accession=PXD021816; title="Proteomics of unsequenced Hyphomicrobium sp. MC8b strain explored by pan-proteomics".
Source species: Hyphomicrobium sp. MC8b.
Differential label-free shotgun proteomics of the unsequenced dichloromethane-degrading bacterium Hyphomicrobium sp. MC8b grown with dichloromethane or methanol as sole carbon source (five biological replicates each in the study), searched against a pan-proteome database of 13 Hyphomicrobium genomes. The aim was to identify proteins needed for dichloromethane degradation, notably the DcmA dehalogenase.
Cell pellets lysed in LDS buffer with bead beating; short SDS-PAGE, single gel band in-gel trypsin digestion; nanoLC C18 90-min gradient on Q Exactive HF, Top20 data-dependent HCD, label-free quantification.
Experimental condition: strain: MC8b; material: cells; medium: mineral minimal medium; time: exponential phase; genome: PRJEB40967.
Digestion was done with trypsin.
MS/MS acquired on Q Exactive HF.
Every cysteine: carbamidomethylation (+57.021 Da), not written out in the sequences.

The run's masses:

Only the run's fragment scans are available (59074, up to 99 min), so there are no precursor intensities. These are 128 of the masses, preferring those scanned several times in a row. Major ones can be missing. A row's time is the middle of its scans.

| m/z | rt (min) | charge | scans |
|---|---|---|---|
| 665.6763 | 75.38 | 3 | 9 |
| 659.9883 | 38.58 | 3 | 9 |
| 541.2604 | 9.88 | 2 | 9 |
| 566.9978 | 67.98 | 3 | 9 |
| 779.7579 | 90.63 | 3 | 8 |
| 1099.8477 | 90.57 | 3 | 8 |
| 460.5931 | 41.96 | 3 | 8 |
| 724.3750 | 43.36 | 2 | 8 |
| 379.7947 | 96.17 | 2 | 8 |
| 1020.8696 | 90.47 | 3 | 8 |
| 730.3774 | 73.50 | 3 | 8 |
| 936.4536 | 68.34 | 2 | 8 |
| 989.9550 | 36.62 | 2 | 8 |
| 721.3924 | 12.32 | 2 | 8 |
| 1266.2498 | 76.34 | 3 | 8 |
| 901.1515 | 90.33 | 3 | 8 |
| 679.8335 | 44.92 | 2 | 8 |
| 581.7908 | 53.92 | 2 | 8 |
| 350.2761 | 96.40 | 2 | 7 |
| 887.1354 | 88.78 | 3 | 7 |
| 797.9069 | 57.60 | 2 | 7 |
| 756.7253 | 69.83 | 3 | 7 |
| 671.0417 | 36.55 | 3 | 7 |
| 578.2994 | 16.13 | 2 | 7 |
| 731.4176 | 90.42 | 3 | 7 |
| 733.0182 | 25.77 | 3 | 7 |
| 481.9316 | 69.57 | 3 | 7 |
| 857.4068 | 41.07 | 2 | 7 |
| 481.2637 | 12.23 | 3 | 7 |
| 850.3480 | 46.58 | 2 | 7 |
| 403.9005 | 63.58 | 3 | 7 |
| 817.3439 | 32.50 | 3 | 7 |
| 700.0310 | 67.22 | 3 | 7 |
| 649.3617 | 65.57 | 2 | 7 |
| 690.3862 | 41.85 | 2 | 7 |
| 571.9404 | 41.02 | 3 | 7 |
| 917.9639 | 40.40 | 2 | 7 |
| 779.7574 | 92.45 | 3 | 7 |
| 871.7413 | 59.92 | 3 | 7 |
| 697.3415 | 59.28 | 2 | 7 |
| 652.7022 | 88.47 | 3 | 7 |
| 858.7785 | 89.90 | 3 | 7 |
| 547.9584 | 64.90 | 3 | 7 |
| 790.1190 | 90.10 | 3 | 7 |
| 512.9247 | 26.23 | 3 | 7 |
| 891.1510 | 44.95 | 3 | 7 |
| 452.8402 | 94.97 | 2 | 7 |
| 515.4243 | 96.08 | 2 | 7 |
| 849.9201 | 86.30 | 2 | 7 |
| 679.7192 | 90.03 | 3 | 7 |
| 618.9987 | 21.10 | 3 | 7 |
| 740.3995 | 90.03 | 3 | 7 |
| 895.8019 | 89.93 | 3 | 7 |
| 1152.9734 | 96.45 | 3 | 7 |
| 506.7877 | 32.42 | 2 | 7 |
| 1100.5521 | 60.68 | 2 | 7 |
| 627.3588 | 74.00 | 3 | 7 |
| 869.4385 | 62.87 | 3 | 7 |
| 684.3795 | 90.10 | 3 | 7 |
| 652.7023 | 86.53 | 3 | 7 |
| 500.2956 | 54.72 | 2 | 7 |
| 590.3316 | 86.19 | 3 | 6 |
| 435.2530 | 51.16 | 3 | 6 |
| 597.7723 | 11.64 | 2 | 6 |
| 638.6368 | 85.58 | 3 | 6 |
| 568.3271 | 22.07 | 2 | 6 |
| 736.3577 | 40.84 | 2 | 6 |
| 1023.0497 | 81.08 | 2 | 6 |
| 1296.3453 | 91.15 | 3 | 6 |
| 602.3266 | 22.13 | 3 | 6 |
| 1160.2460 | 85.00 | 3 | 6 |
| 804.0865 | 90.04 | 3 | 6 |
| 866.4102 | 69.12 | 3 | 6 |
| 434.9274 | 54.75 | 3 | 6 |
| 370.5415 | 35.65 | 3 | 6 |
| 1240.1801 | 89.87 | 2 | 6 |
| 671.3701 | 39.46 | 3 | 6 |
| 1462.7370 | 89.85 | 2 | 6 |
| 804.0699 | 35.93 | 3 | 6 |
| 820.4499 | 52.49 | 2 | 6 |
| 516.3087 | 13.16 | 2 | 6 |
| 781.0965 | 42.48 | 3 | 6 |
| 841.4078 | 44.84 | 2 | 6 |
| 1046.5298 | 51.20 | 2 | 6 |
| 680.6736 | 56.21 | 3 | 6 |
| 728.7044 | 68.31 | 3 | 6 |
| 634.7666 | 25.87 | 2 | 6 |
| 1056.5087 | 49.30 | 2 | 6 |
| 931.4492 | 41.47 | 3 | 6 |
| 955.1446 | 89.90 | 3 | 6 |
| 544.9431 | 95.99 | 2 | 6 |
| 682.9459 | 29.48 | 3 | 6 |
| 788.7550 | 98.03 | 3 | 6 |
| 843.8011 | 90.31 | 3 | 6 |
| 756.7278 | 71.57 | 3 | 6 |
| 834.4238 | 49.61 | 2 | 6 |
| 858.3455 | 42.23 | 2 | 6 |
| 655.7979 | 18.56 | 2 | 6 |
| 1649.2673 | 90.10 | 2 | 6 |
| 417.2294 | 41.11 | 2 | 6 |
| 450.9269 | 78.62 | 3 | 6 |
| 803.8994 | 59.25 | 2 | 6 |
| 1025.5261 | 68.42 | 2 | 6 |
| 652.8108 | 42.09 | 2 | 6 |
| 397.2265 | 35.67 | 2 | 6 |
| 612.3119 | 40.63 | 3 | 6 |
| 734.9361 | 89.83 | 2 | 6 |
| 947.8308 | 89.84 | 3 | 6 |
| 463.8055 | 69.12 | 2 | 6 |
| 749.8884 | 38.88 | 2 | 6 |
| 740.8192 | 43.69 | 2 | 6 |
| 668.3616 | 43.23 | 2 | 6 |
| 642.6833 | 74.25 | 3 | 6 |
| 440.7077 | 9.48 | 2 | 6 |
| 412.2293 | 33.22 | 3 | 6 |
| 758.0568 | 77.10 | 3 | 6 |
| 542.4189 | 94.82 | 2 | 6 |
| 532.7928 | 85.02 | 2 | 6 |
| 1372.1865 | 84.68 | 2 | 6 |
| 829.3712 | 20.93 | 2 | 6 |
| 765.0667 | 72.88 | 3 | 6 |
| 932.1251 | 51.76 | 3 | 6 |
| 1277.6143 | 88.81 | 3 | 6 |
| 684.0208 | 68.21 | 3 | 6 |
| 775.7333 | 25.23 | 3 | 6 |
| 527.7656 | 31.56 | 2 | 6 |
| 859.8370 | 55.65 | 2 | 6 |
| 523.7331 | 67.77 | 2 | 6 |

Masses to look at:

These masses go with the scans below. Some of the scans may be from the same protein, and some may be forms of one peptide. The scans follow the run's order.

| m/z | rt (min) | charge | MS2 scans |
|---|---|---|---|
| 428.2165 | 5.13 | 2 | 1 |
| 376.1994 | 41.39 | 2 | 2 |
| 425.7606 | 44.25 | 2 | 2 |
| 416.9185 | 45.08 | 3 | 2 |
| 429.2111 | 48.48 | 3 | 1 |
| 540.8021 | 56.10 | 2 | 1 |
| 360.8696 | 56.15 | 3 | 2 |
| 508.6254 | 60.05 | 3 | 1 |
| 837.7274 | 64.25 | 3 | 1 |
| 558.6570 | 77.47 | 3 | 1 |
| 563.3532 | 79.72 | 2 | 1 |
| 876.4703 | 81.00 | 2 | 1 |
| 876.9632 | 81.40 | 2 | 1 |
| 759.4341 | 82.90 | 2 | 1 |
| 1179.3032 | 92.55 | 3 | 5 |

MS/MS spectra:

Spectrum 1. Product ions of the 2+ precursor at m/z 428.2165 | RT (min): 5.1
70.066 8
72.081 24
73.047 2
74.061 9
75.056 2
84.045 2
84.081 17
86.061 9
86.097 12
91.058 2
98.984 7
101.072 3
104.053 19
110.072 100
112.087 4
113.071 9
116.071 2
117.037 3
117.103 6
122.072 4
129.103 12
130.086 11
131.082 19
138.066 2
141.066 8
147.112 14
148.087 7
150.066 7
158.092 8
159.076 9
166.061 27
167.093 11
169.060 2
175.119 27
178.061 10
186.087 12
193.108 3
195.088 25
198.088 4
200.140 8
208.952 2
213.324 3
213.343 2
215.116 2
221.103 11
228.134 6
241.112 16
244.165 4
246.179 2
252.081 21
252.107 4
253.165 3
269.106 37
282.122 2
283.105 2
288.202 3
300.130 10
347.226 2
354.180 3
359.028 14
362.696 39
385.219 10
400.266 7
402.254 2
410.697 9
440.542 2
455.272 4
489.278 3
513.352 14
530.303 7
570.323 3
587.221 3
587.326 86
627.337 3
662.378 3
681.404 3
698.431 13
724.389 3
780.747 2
Possible sequences: {"MHGQNIR": "99%"}
From: Small ribosomal subunit protein uS10 (rpsJ, A0A1I7NCV4, Hyphomicrobium facile)
Fragment matches: imm Q-NH3 (84.045), imm L/I (86.097), imm Q (101.072), imm M (104.053), imm H (110.072), imm R-NH3 (112.087), y1-NH3 (158.092), HG-CO internal (167.093), y1 (175.119), GQ internal (186.087), HG internal (195.088), NI-CO internal (200.140), NI internal (228.134), a2 (241.112), b2 (269.106), y2 (288.202), GQN internal (300.130), y6-NH3 2+ (354.180), y6 2+ (362.696), y3-NH3 (385.219), y4 (530.303), y5 (587.326), y6 (724.389)

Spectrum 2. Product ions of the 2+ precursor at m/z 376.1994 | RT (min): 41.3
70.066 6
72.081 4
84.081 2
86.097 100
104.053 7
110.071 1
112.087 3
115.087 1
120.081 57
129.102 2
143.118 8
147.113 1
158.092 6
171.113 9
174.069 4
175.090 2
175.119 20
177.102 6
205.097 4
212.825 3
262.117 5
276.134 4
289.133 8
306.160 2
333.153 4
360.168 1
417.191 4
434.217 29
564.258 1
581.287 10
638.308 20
Possible sequences: {"LGFGAMR": "99%"}
From: Predicted oxidoreductase (SAMN04488557_0075, A0A1I7MTR6, Hyphomicrobium facile)
Fragment matches: imm L/I (86.097), imm M (104.053), imm R-NH3 (112.087), imm F (120.081), a2 (143.118), y1-NH3 (158.092), b2 (171.113), y1 (175.119), GF-CO internal (177.102), GF internal (205.097), GFG internal (262.117), FGA internal (276.134), y2-NH3 (289.133), y2 (306.160), GFGA internal (333.153), y3-NH3 (360.168), y4-NH3 (417.191), y4 (434.217), y5-NH3 (564.258), y5 (581.287), y6 (638.308)

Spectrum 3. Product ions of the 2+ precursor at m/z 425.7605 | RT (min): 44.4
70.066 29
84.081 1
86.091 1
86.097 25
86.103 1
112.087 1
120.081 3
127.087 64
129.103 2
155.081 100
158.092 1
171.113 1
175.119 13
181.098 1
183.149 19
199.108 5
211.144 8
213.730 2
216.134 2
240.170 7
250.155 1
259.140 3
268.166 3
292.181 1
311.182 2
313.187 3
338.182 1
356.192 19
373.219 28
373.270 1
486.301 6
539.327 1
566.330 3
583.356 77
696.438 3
Possible sequences: {"GPIPLPTR": "99%"}
From: Small ribosomal subunit protein uS10 (rpsJ, A0A1I7NCV4, Hyphomicrobium facile)
Fragment matches: imm P (70.066), imm L/I (86.097), imm R-NH3 (112.087), a2 (127.087), b2 (155.081), y1-NH3 (158.092), PT-CO internal (171.113), y1 (175.119), PT-H2O internal (181.098), PI-CO internal (183.149), PT internal (199.108), PI internal (211.144), a3 (240.170), b3-H2O (250.155), y2-NH3 (259.140), b3 (268.166), y5 2+ (292.181), y3-NH3 (356.192), y3 (373.219), y4 (486.301), y5-NH3 (566.330), y5 (583.356), y6 (696.438)

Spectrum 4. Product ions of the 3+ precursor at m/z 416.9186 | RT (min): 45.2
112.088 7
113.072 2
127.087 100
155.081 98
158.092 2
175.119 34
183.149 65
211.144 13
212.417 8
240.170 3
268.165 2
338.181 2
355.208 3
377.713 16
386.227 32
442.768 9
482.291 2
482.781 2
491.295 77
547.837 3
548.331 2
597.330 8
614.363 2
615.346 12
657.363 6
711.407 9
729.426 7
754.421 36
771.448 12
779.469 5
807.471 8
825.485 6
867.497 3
Against scan 3, the neutral mass is about 398.23 Da heavier. Recurring here: scan 3's b2, b3 and y1. Shifted by that mass, divided by the ion's charge: scan 3's y3 to 771.448 (y6 here), y5 2+ to 491.295 (y8 2+ here).
Possible sequences: {"GPIPLPTRIER": "99%"}
From: Small ribosomal subunit protein uS10 (rpsJ, A0A1I7NCV4, Hyphomicrobium facile)
Fragment matches: imm R-NH3 (112.088), a2 (127.087), b2 (155.081), y1-NH3 (158.092), y1 (175.119), PI-CO internal (183.149), PI internal (211.144), a3 (240.170), b3 (268.165), PTR internal (355.208), y6-NH3 2+ (377.713), y6 2+ (386.227), y7 2+ (442.768), y8-H2O 2+ (482.291), y8-NH3 2+ (482.781), y8 2+ (491.295), y9 2+ (547.837), y5-NH3 (657.363), y6-NH3 (754.421), y6 (771.448), y7-NH3 (867.497)

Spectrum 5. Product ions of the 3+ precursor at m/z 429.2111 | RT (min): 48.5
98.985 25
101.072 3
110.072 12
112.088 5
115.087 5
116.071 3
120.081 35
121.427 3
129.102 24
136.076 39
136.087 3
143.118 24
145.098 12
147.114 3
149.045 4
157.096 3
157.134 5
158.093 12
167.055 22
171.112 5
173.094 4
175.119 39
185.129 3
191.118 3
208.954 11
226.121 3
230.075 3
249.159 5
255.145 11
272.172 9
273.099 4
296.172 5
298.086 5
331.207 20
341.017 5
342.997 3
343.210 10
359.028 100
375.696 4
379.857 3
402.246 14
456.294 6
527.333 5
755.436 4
Possible sequences: no peptide assigned

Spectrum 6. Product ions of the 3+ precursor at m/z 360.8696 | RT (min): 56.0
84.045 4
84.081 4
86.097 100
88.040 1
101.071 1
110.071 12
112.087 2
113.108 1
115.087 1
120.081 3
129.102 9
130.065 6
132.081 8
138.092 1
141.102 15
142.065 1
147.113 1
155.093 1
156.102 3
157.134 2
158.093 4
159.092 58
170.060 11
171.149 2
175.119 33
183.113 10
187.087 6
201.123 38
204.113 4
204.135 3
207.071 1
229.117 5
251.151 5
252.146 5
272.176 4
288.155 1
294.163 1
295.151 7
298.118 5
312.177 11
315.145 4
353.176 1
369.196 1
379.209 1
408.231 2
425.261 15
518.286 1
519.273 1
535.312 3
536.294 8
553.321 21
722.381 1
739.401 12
Possible sequences: {"LDLWQLHR": "70%", "IDLWQLHR": "30%"}
Leucine and isoleucine cannot be told apart here.
From: Predicted oxidoreductase (SAMN04488557_0075, A0A1I7MTR6, Hyphomicrobium facile)
Fragment matches (top candidate): imm Q-NH3 (84.045), imm L/I (86.097), imm D (88.040), imm Q (101.071), imm H (110.071), imm R-NH3 (112.087), y1-NH3 (158.093), imm W (159.092), y1 (175.119), a2 (201.123), b2 (229.117), LH internal (251.151), y2-NH3 (295.151), y2 (312.177), WQ internal (315.145), QLH internal (379.209), y3-NH3 (408.231), y3 (425.261), y4-H2O (535.312), y4-NH3 (536.294), y4 (553.321), y5 (739.401)

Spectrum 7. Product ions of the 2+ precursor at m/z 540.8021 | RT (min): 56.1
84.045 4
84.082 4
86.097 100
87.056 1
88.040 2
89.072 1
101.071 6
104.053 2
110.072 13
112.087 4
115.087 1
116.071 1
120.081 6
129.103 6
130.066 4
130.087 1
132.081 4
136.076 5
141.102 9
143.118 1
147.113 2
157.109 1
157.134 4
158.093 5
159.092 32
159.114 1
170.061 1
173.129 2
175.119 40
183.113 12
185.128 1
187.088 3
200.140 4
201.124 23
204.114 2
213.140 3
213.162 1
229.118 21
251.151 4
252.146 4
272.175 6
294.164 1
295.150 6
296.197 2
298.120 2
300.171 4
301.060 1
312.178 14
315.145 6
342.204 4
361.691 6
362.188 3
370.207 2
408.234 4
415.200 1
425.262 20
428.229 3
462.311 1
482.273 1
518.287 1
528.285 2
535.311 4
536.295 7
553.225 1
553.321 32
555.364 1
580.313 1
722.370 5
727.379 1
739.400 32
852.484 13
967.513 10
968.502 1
Possible sequences: {"LDLWQLHR": "70%", "IDLWQLHR": "30%"}
Leucine and isoleucine cannot be told apart here.
From: Predicted oxidoreductase (SAMN04488557_0075, A0A1I7MTR6, Hyphomicrobium facile)
Fragment matches (top candidate): imm Q-NH3 (84.045), imm L/I (86.097), imm D (88.040), imm Q (101.071), imm H (110.072), imm R-NH3 (112.087), y1-H2O (157.109), y1-NH3 (158.093), imm W (159.092), y1 (175.119), a2 (201.124), b2 (229.118), LH internal (251.151), LW-CO internal (272.175), y2-NH3 (295.150), LW internal (300.171), y2 (312.178), WQ internal (315.145), b3 (342.204), y5-NH3 2+ (361.691), y5 2+ (370.207), y3-NH3 (408.234), DLW internal (415.200), y3 (425.262), LWQ internal (428.229), b4 (528.285), y4-H2O (535.311), y4-NH3 (536.295), y4 (553.321), y5-NH3 (722.370), y5 (739.400), y6 (852.484), y7 (967.513)

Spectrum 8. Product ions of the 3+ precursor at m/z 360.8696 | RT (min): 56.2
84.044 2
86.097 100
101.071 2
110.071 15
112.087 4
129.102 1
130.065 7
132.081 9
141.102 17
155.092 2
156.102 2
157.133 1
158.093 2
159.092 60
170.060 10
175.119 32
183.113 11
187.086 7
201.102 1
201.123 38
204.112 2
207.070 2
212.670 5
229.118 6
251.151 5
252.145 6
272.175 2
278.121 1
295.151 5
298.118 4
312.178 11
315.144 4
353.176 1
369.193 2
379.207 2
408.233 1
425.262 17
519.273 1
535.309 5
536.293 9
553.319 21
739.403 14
Possible sequences: {"LDLWQLHR": "70%", "IDLWQLHR": "30%"}
Leucine and isoleucine cannot be told apart here.
From: Predicted oxidoreductase (SAMN04488557_0075, A0A1I7MTR6, Hyphomicrobium facile)
Fragment matches (top candidate): imm Q-NH3 (84.044), imm L/I (86.097), imm Q (101.071), imm H (110.071), imm R-NH3 (112.087), y1-NH3 (158.093), imm W (159.092), y1 (175.119), a2 (201.123), b2 (229.118), LH internal (251.151), y2-NH3 (295.151), y2 (312.178), WQ internal (315.144), QLH internal (379.207), y3-NH3 (408.233), y3 (425.262), y4-H2O (535.309), y4-NH3 (536.293), y4 (553.319), y5 (739.403)

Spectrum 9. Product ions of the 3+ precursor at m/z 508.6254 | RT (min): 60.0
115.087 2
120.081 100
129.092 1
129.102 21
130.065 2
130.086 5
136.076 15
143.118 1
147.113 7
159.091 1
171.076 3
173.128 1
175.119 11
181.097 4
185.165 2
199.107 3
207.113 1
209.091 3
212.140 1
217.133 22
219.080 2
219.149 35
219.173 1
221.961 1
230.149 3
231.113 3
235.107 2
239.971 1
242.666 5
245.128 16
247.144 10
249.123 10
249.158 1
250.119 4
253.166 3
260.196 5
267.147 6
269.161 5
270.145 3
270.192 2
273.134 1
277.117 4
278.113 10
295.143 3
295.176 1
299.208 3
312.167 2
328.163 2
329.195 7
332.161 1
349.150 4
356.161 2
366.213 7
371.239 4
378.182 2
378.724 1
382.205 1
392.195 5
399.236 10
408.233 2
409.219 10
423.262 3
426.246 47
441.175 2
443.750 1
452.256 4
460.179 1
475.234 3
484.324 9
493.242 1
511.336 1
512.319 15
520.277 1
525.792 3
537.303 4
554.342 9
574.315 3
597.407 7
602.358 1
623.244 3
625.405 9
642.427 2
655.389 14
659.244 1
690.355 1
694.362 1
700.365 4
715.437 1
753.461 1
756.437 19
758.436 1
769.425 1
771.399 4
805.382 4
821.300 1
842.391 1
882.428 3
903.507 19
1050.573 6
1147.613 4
Possible sequences: {"LREILQAYNYLK": "99%"}
From: DnaJ domain-containing protein (SAMN04488557_3146, A0A1I7NRW0, Hyphomicrobium facile)
Fragment matches: y1-H2O (129.102), y1-NH3 (130.086), imm Y (136.076), y1 (147.113), b2-NH3 (253.166), y2 (260.196), b2 (270.192), a3 (371.239), b3-NH3 (382.205), b3 (399.236), y3 (423.262), a4 (484.324), b4 (512.319), y4-NH3 (520.277), y4 (537.303), a5 (597.407), b5 (625.405), y5 (700.365), b6 (753.461), y6 (771.399), y7-NH3 (882.428)
Further peaks fit a co-eluting peptide: VFEPFFTTKPPGR, charge 3, m/z 508.27; its peaks: y1 (175.119), b2 (247.144), y3 (329.195), y4 (426.246), y5 (554.342), y6 (655.389), y7 (756.437), y8 (903.507), y9 (1050.573)

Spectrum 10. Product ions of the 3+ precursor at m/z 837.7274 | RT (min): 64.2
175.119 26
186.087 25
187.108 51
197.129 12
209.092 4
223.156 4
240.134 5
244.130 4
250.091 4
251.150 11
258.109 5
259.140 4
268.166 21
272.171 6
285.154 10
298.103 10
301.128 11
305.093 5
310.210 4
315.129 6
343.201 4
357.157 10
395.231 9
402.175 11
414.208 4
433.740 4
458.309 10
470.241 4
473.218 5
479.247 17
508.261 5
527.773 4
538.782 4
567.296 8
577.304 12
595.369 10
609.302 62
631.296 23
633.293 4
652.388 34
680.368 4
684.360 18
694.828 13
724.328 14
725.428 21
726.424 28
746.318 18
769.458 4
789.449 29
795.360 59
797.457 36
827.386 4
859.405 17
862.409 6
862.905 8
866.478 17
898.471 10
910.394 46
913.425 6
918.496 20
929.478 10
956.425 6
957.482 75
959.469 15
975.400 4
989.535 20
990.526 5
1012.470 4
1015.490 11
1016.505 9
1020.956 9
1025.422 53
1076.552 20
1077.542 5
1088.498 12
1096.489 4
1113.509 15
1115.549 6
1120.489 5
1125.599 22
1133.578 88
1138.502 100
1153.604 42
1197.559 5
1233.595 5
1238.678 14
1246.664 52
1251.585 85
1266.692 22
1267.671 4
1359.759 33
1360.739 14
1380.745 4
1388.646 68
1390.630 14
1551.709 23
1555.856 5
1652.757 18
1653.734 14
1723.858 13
Possible sequences: {"VTIGQDGTSTYHLLDDADTTMTR": "99%"}
Fragment matches: y1 (175.119), y2-NH3 (259.140), TYH internal (402.175), y5 (609.302), y12 2+ (694.828), y6 (724.328), y7 (795.360), y8 (910.394), y9 (1025.422), y10-H2O (1120.489), y10 (1138.502), y22-H2O 2+ (1197.559), y11 (1251.585), y12 (1388.646), y13 (1551.709), y14 (1652.757)
Further peaks fit a co-eluting peptide: ELRDGLICPVLIGSAEHGHGILR, charge 3, m/z 838.12; its peaks: y4 (458.309), y5 (595.369), y6 (652.388), y7 (789.449), b8 (957.482), y10 (1076.552), y11 (1133.578), b10 (1153.604), y12 (1246.664), b11 (1266.692)

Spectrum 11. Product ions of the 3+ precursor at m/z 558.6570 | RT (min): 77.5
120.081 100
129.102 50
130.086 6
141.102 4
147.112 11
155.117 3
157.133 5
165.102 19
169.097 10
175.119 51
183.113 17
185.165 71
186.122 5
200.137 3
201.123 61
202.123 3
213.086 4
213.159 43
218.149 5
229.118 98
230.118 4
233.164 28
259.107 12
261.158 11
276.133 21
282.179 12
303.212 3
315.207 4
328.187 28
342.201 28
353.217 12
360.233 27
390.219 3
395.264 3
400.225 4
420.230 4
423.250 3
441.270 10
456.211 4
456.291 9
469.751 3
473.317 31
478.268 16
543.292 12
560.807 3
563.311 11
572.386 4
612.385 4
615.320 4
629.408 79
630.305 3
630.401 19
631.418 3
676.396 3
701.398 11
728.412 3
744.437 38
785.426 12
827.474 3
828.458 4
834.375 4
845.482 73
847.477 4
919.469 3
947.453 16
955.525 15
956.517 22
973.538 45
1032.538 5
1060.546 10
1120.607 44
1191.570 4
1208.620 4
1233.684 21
Possible sequences: not identified

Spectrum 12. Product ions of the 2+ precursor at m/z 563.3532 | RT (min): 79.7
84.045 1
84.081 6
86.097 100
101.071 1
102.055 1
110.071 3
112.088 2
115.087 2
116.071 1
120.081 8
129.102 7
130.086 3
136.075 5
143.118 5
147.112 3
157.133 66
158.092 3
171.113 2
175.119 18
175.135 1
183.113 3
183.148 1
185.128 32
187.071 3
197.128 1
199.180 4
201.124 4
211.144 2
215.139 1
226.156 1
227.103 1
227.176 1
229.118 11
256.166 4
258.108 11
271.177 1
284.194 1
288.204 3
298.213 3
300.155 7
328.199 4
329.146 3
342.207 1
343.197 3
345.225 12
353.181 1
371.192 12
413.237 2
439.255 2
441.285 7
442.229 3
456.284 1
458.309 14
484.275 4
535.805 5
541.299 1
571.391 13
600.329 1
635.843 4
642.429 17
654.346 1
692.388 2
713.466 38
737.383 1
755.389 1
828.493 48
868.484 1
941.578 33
Possible sequences: {"ALIDAAILGIR": "99%"}
From: histidine kinase (HYPDE_34503, N0B8K4, Hyphomicrobium denitrificans)
Fragment matches: imm L/I (86.097), imm R-NH3 (112.088), LG-CO internal (143.118), a2 (157.133), y1-NH3 (158.092), LG internal (171.113), y1 (175.119), b2 (185.128), DA internal (187.071), LI-CO internal (199.180), ID-CO internal (201.124), LI internal (227.176), ID internal (229.118), AAI internal (256.166), DAA internal (258.108), y2-NH3 (271.177), y2 (288.204), b3 (298.213), IDA internal (300.155), y3-NH3 (328.199), y3 (345.225), IDAA internal (371.192), b4 (413.237), y4-NH3 (441.285), a5 (456.284), y4 (458.309), b5 (484.275), y5 (571.391), y6 (642.429), y7 (713.466), y8 (828.493), y9 (941.578)

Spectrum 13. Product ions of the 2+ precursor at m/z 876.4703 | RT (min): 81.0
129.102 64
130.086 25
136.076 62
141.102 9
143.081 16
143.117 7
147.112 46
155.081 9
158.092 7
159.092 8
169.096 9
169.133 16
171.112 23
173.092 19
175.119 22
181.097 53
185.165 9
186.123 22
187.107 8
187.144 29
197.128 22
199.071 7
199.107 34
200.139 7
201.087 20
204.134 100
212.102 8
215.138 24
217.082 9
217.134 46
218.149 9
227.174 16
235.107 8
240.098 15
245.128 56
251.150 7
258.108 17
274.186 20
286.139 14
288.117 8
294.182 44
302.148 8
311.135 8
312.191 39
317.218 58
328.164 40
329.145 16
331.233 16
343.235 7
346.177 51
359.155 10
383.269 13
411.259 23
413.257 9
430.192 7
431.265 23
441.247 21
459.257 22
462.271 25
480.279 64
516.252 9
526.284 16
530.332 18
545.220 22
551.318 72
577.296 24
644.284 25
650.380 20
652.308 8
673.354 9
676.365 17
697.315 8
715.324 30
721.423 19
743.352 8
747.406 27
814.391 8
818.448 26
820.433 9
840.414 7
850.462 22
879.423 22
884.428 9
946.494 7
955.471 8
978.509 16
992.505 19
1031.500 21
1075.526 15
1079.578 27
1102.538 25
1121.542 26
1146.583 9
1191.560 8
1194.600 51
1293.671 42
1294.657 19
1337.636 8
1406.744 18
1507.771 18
Possible sequences: {"FPTLVDTQEAVAYLGK": "90%"}
Fragment matches: y1-H2O (129.102), y1-NH3 (130.086), imm Y (136.076), AV-CO internal (143.117), y1 (147.112), AV internal (171.112), EA-CO internal (173.092), PT-H2O internal (181.097), y2-H2O (186.123), y2-NH3 (187.107), TL-CO internal (187.144), TL-H2O internal (197.128), DT-H2O internal (199.071), PT internal (199.107), EA internal (201.087), y2 (204.134), TL internal (215.138), DT internal (217.082), a2 (217.134), AY internal (235.107), QE-H2O internal (240.098), b2 (245.128), QE internal (258.108), PTL-H2O internal (294.182), QEA-H2O internal (311.135), PTL internal (312.191), y3 (317.218), b3-H2O (328.164), QEA internal (329.145), b3 (346.177), TQE internal (359.155), PTLV internal (411.259), TQEA internal (430.192), a4 (431.265), b4-H2O (441.247), b4 (459.257), y4-H2O (462.271), y4 (480.279), PTLVD internal (526.284), y5 (551.318), y6 (650.380), b6 (673.354), y7 (721.423), y8 (850.462), y9 (978.509), b9 (1031.500), y10 (1079.578), b10 (1102.538), y11 (1194.600), y12 (1293.671), y13 (1406.744), y14 (1507.771)

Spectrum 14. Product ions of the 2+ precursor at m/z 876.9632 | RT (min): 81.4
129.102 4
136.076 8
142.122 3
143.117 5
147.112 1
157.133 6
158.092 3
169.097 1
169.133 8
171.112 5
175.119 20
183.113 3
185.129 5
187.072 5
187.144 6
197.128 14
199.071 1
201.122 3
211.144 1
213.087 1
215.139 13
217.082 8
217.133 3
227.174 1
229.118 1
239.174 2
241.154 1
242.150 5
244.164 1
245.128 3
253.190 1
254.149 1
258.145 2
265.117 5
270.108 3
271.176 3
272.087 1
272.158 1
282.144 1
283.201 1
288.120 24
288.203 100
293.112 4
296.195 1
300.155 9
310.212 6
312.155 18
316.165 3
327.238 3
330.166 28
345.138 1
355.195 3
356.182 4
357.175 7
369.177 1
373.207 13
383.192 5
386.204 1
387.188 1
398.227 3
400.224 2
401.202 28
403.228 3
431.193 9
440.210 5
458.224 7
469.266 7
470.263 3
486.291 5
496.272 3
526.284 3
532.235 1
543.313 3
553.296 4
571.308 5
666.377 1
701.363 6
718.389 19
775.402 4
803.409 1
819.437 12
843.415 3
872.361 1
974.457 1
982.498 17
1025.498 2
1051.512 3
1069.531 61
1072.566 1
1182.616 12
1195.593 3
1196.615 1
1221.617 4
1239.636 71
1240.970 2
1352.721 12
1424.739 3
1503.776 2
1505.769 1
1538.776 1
Possible sequences: {"LTDAIGISYTPFAD[Methyl]VR": "25%", "LTDAIGISYTPFADVR[Methyl]": "10%", "other": "65%"}
The site of the modification is ambiguous.
From: LPS-assembly protein LptD (lptD, N0B432, Hyphomicrobium denitrificans), if the peptide is right
Fragment matches (top candidate): imm Y (136.076), IG-CO internal (143.117), AI-CO internal (157.133), y1-NH3 (158.092), IG internal (171.112), y1 (175.119), IS-H2O internal (183.113), AI internal (185.129), DA internal (187.072), a2 (187.144), b2-H2O (197.128), TD-H2O internal (199.071), IS internal (201.122), b2 (215.139), TD internal (217.082), PF-CO internal (217.133), D[Methyl]V internal (229.118), AIG internal (242.150), PF internal (245.128), GIS internal (258.145), YT internal (265.117), TDA-H2O internal (270.108), TDA internal (288.120), DAI internal (300.155), b3-H2O (312.155), PFA internal (316.165), b3 (330.166), DAIG internal (357.175), a4 (373.207), b4-H2O (383.192), y3-NH3 (386.204), b4 (401.202), y3 (403.228), b5-H2O (496.272), a6 (543.313), b6-H2O (553.296), b6 (571.308), b7-H2O (666.377), y6-NH3 (701.363), y6 (718.389), y7 (819.437), y8 (982.498), y9-H2O (1051.512), y9 (1069.531), y10 (1182.616), y11-H2O (1221.617), y11 (1239.636), y12 (1352.721), y14 (1538.776)

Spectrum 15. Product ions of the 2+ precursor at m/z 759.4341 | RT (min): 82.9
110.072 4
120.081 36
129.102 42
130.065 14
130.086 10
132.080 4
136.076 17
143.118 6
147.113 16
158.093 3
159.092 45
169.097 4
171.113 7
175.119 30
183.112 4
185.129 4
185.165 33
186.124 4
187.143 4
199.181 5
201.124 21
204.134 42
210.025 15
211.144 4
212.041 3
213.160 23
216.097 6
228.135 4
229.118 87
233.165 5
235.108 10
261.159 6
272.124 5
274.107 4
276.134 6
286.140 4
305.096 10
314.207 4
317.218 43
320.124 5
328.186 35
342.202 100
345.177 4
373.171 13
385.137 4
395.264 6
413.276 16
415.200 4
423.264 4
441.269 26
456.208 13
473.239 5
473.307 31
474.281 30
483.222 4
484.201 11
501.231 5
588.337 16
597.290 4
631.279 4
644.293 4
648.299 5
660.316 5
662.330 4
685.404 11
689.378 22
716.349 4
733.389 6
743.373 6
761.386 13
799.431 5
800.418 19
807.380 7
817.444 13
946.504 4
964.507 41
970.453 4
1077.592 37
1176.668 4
Possible sequences: not identified

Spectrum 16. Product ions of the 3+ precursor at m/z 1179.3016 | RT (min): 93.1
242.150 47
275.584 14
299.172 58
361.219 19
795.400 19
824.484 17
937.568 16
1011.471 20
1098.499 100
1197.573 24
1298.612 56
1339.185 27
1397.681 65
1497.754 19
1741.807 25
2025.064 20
Possible sequences: not identified

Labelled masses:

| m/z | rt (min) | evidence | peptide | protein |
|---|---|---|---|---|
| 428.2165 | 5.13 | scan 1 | MHGQNIR | rpsJ |
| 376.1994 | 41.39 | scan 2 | LGFGAMR | Predicted oxidoreductase (A0A1I7MTR6) |
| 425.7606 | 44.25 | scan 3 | GPIPLPTR | rpsJ |
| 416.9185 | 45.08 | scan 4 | GPIPLPTRIER | rpsJ |
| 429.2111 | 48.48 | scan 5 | unlabelled | - |
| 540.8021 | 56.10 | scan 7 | LDLWQLHR (I or L uncertain) | Predicted oxidoreductase (A0A1I7MTR6) |
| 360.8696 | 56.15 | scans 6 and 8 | LDLWQLHR (I or L uncertain) | Predicted oxidoreductase (A0A1I7MTR6) |
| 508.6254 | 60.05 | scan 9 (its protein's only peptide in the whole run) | LREILQAYNYLK | DnaJ domain-containing protein (A0A1I7NRW0) (rests on one peptide) |
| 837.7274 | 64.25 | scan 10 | VTIGQDGTSTYHLLDDADTTMTR | - |
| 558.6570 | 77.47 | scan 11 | unlabelled | - |
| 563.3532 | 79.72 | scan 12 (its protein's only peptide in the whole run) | ALIDAAILGIR | histidine kinase (N0B8K4) (rests on one peptide) |
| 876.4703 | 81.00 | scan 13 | FPTLVDTQEAVAYLGK | - |
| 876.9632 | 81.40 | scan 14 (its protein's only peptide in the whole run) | LTDAIGISYTPFAD[Methyl]VR (only a guess) | lptD, if the peptide is right (rests on one peptide) |
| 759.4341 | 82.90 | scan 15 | unlabelled | - |
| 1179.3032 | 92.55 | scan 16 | unlabelled | - |

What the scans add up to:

- Scans 1, 3 and 4: 3 peptides of Small ribosomal subunit protein uS10 (rpsJ, A0A1I7NCV4, Hyphomicrobium facile). These scans cover residues 1-7 and 38-48 of its 102 residues.
- Scans 2, 6, 7 and 8: 2 peptides of Predicted oxidoreductase (SAMN04488557_0075, A0A1I7MTR6, Hyphomicrobium facile). These scans cover residues 25-31 and 128-135 of its 290 residues.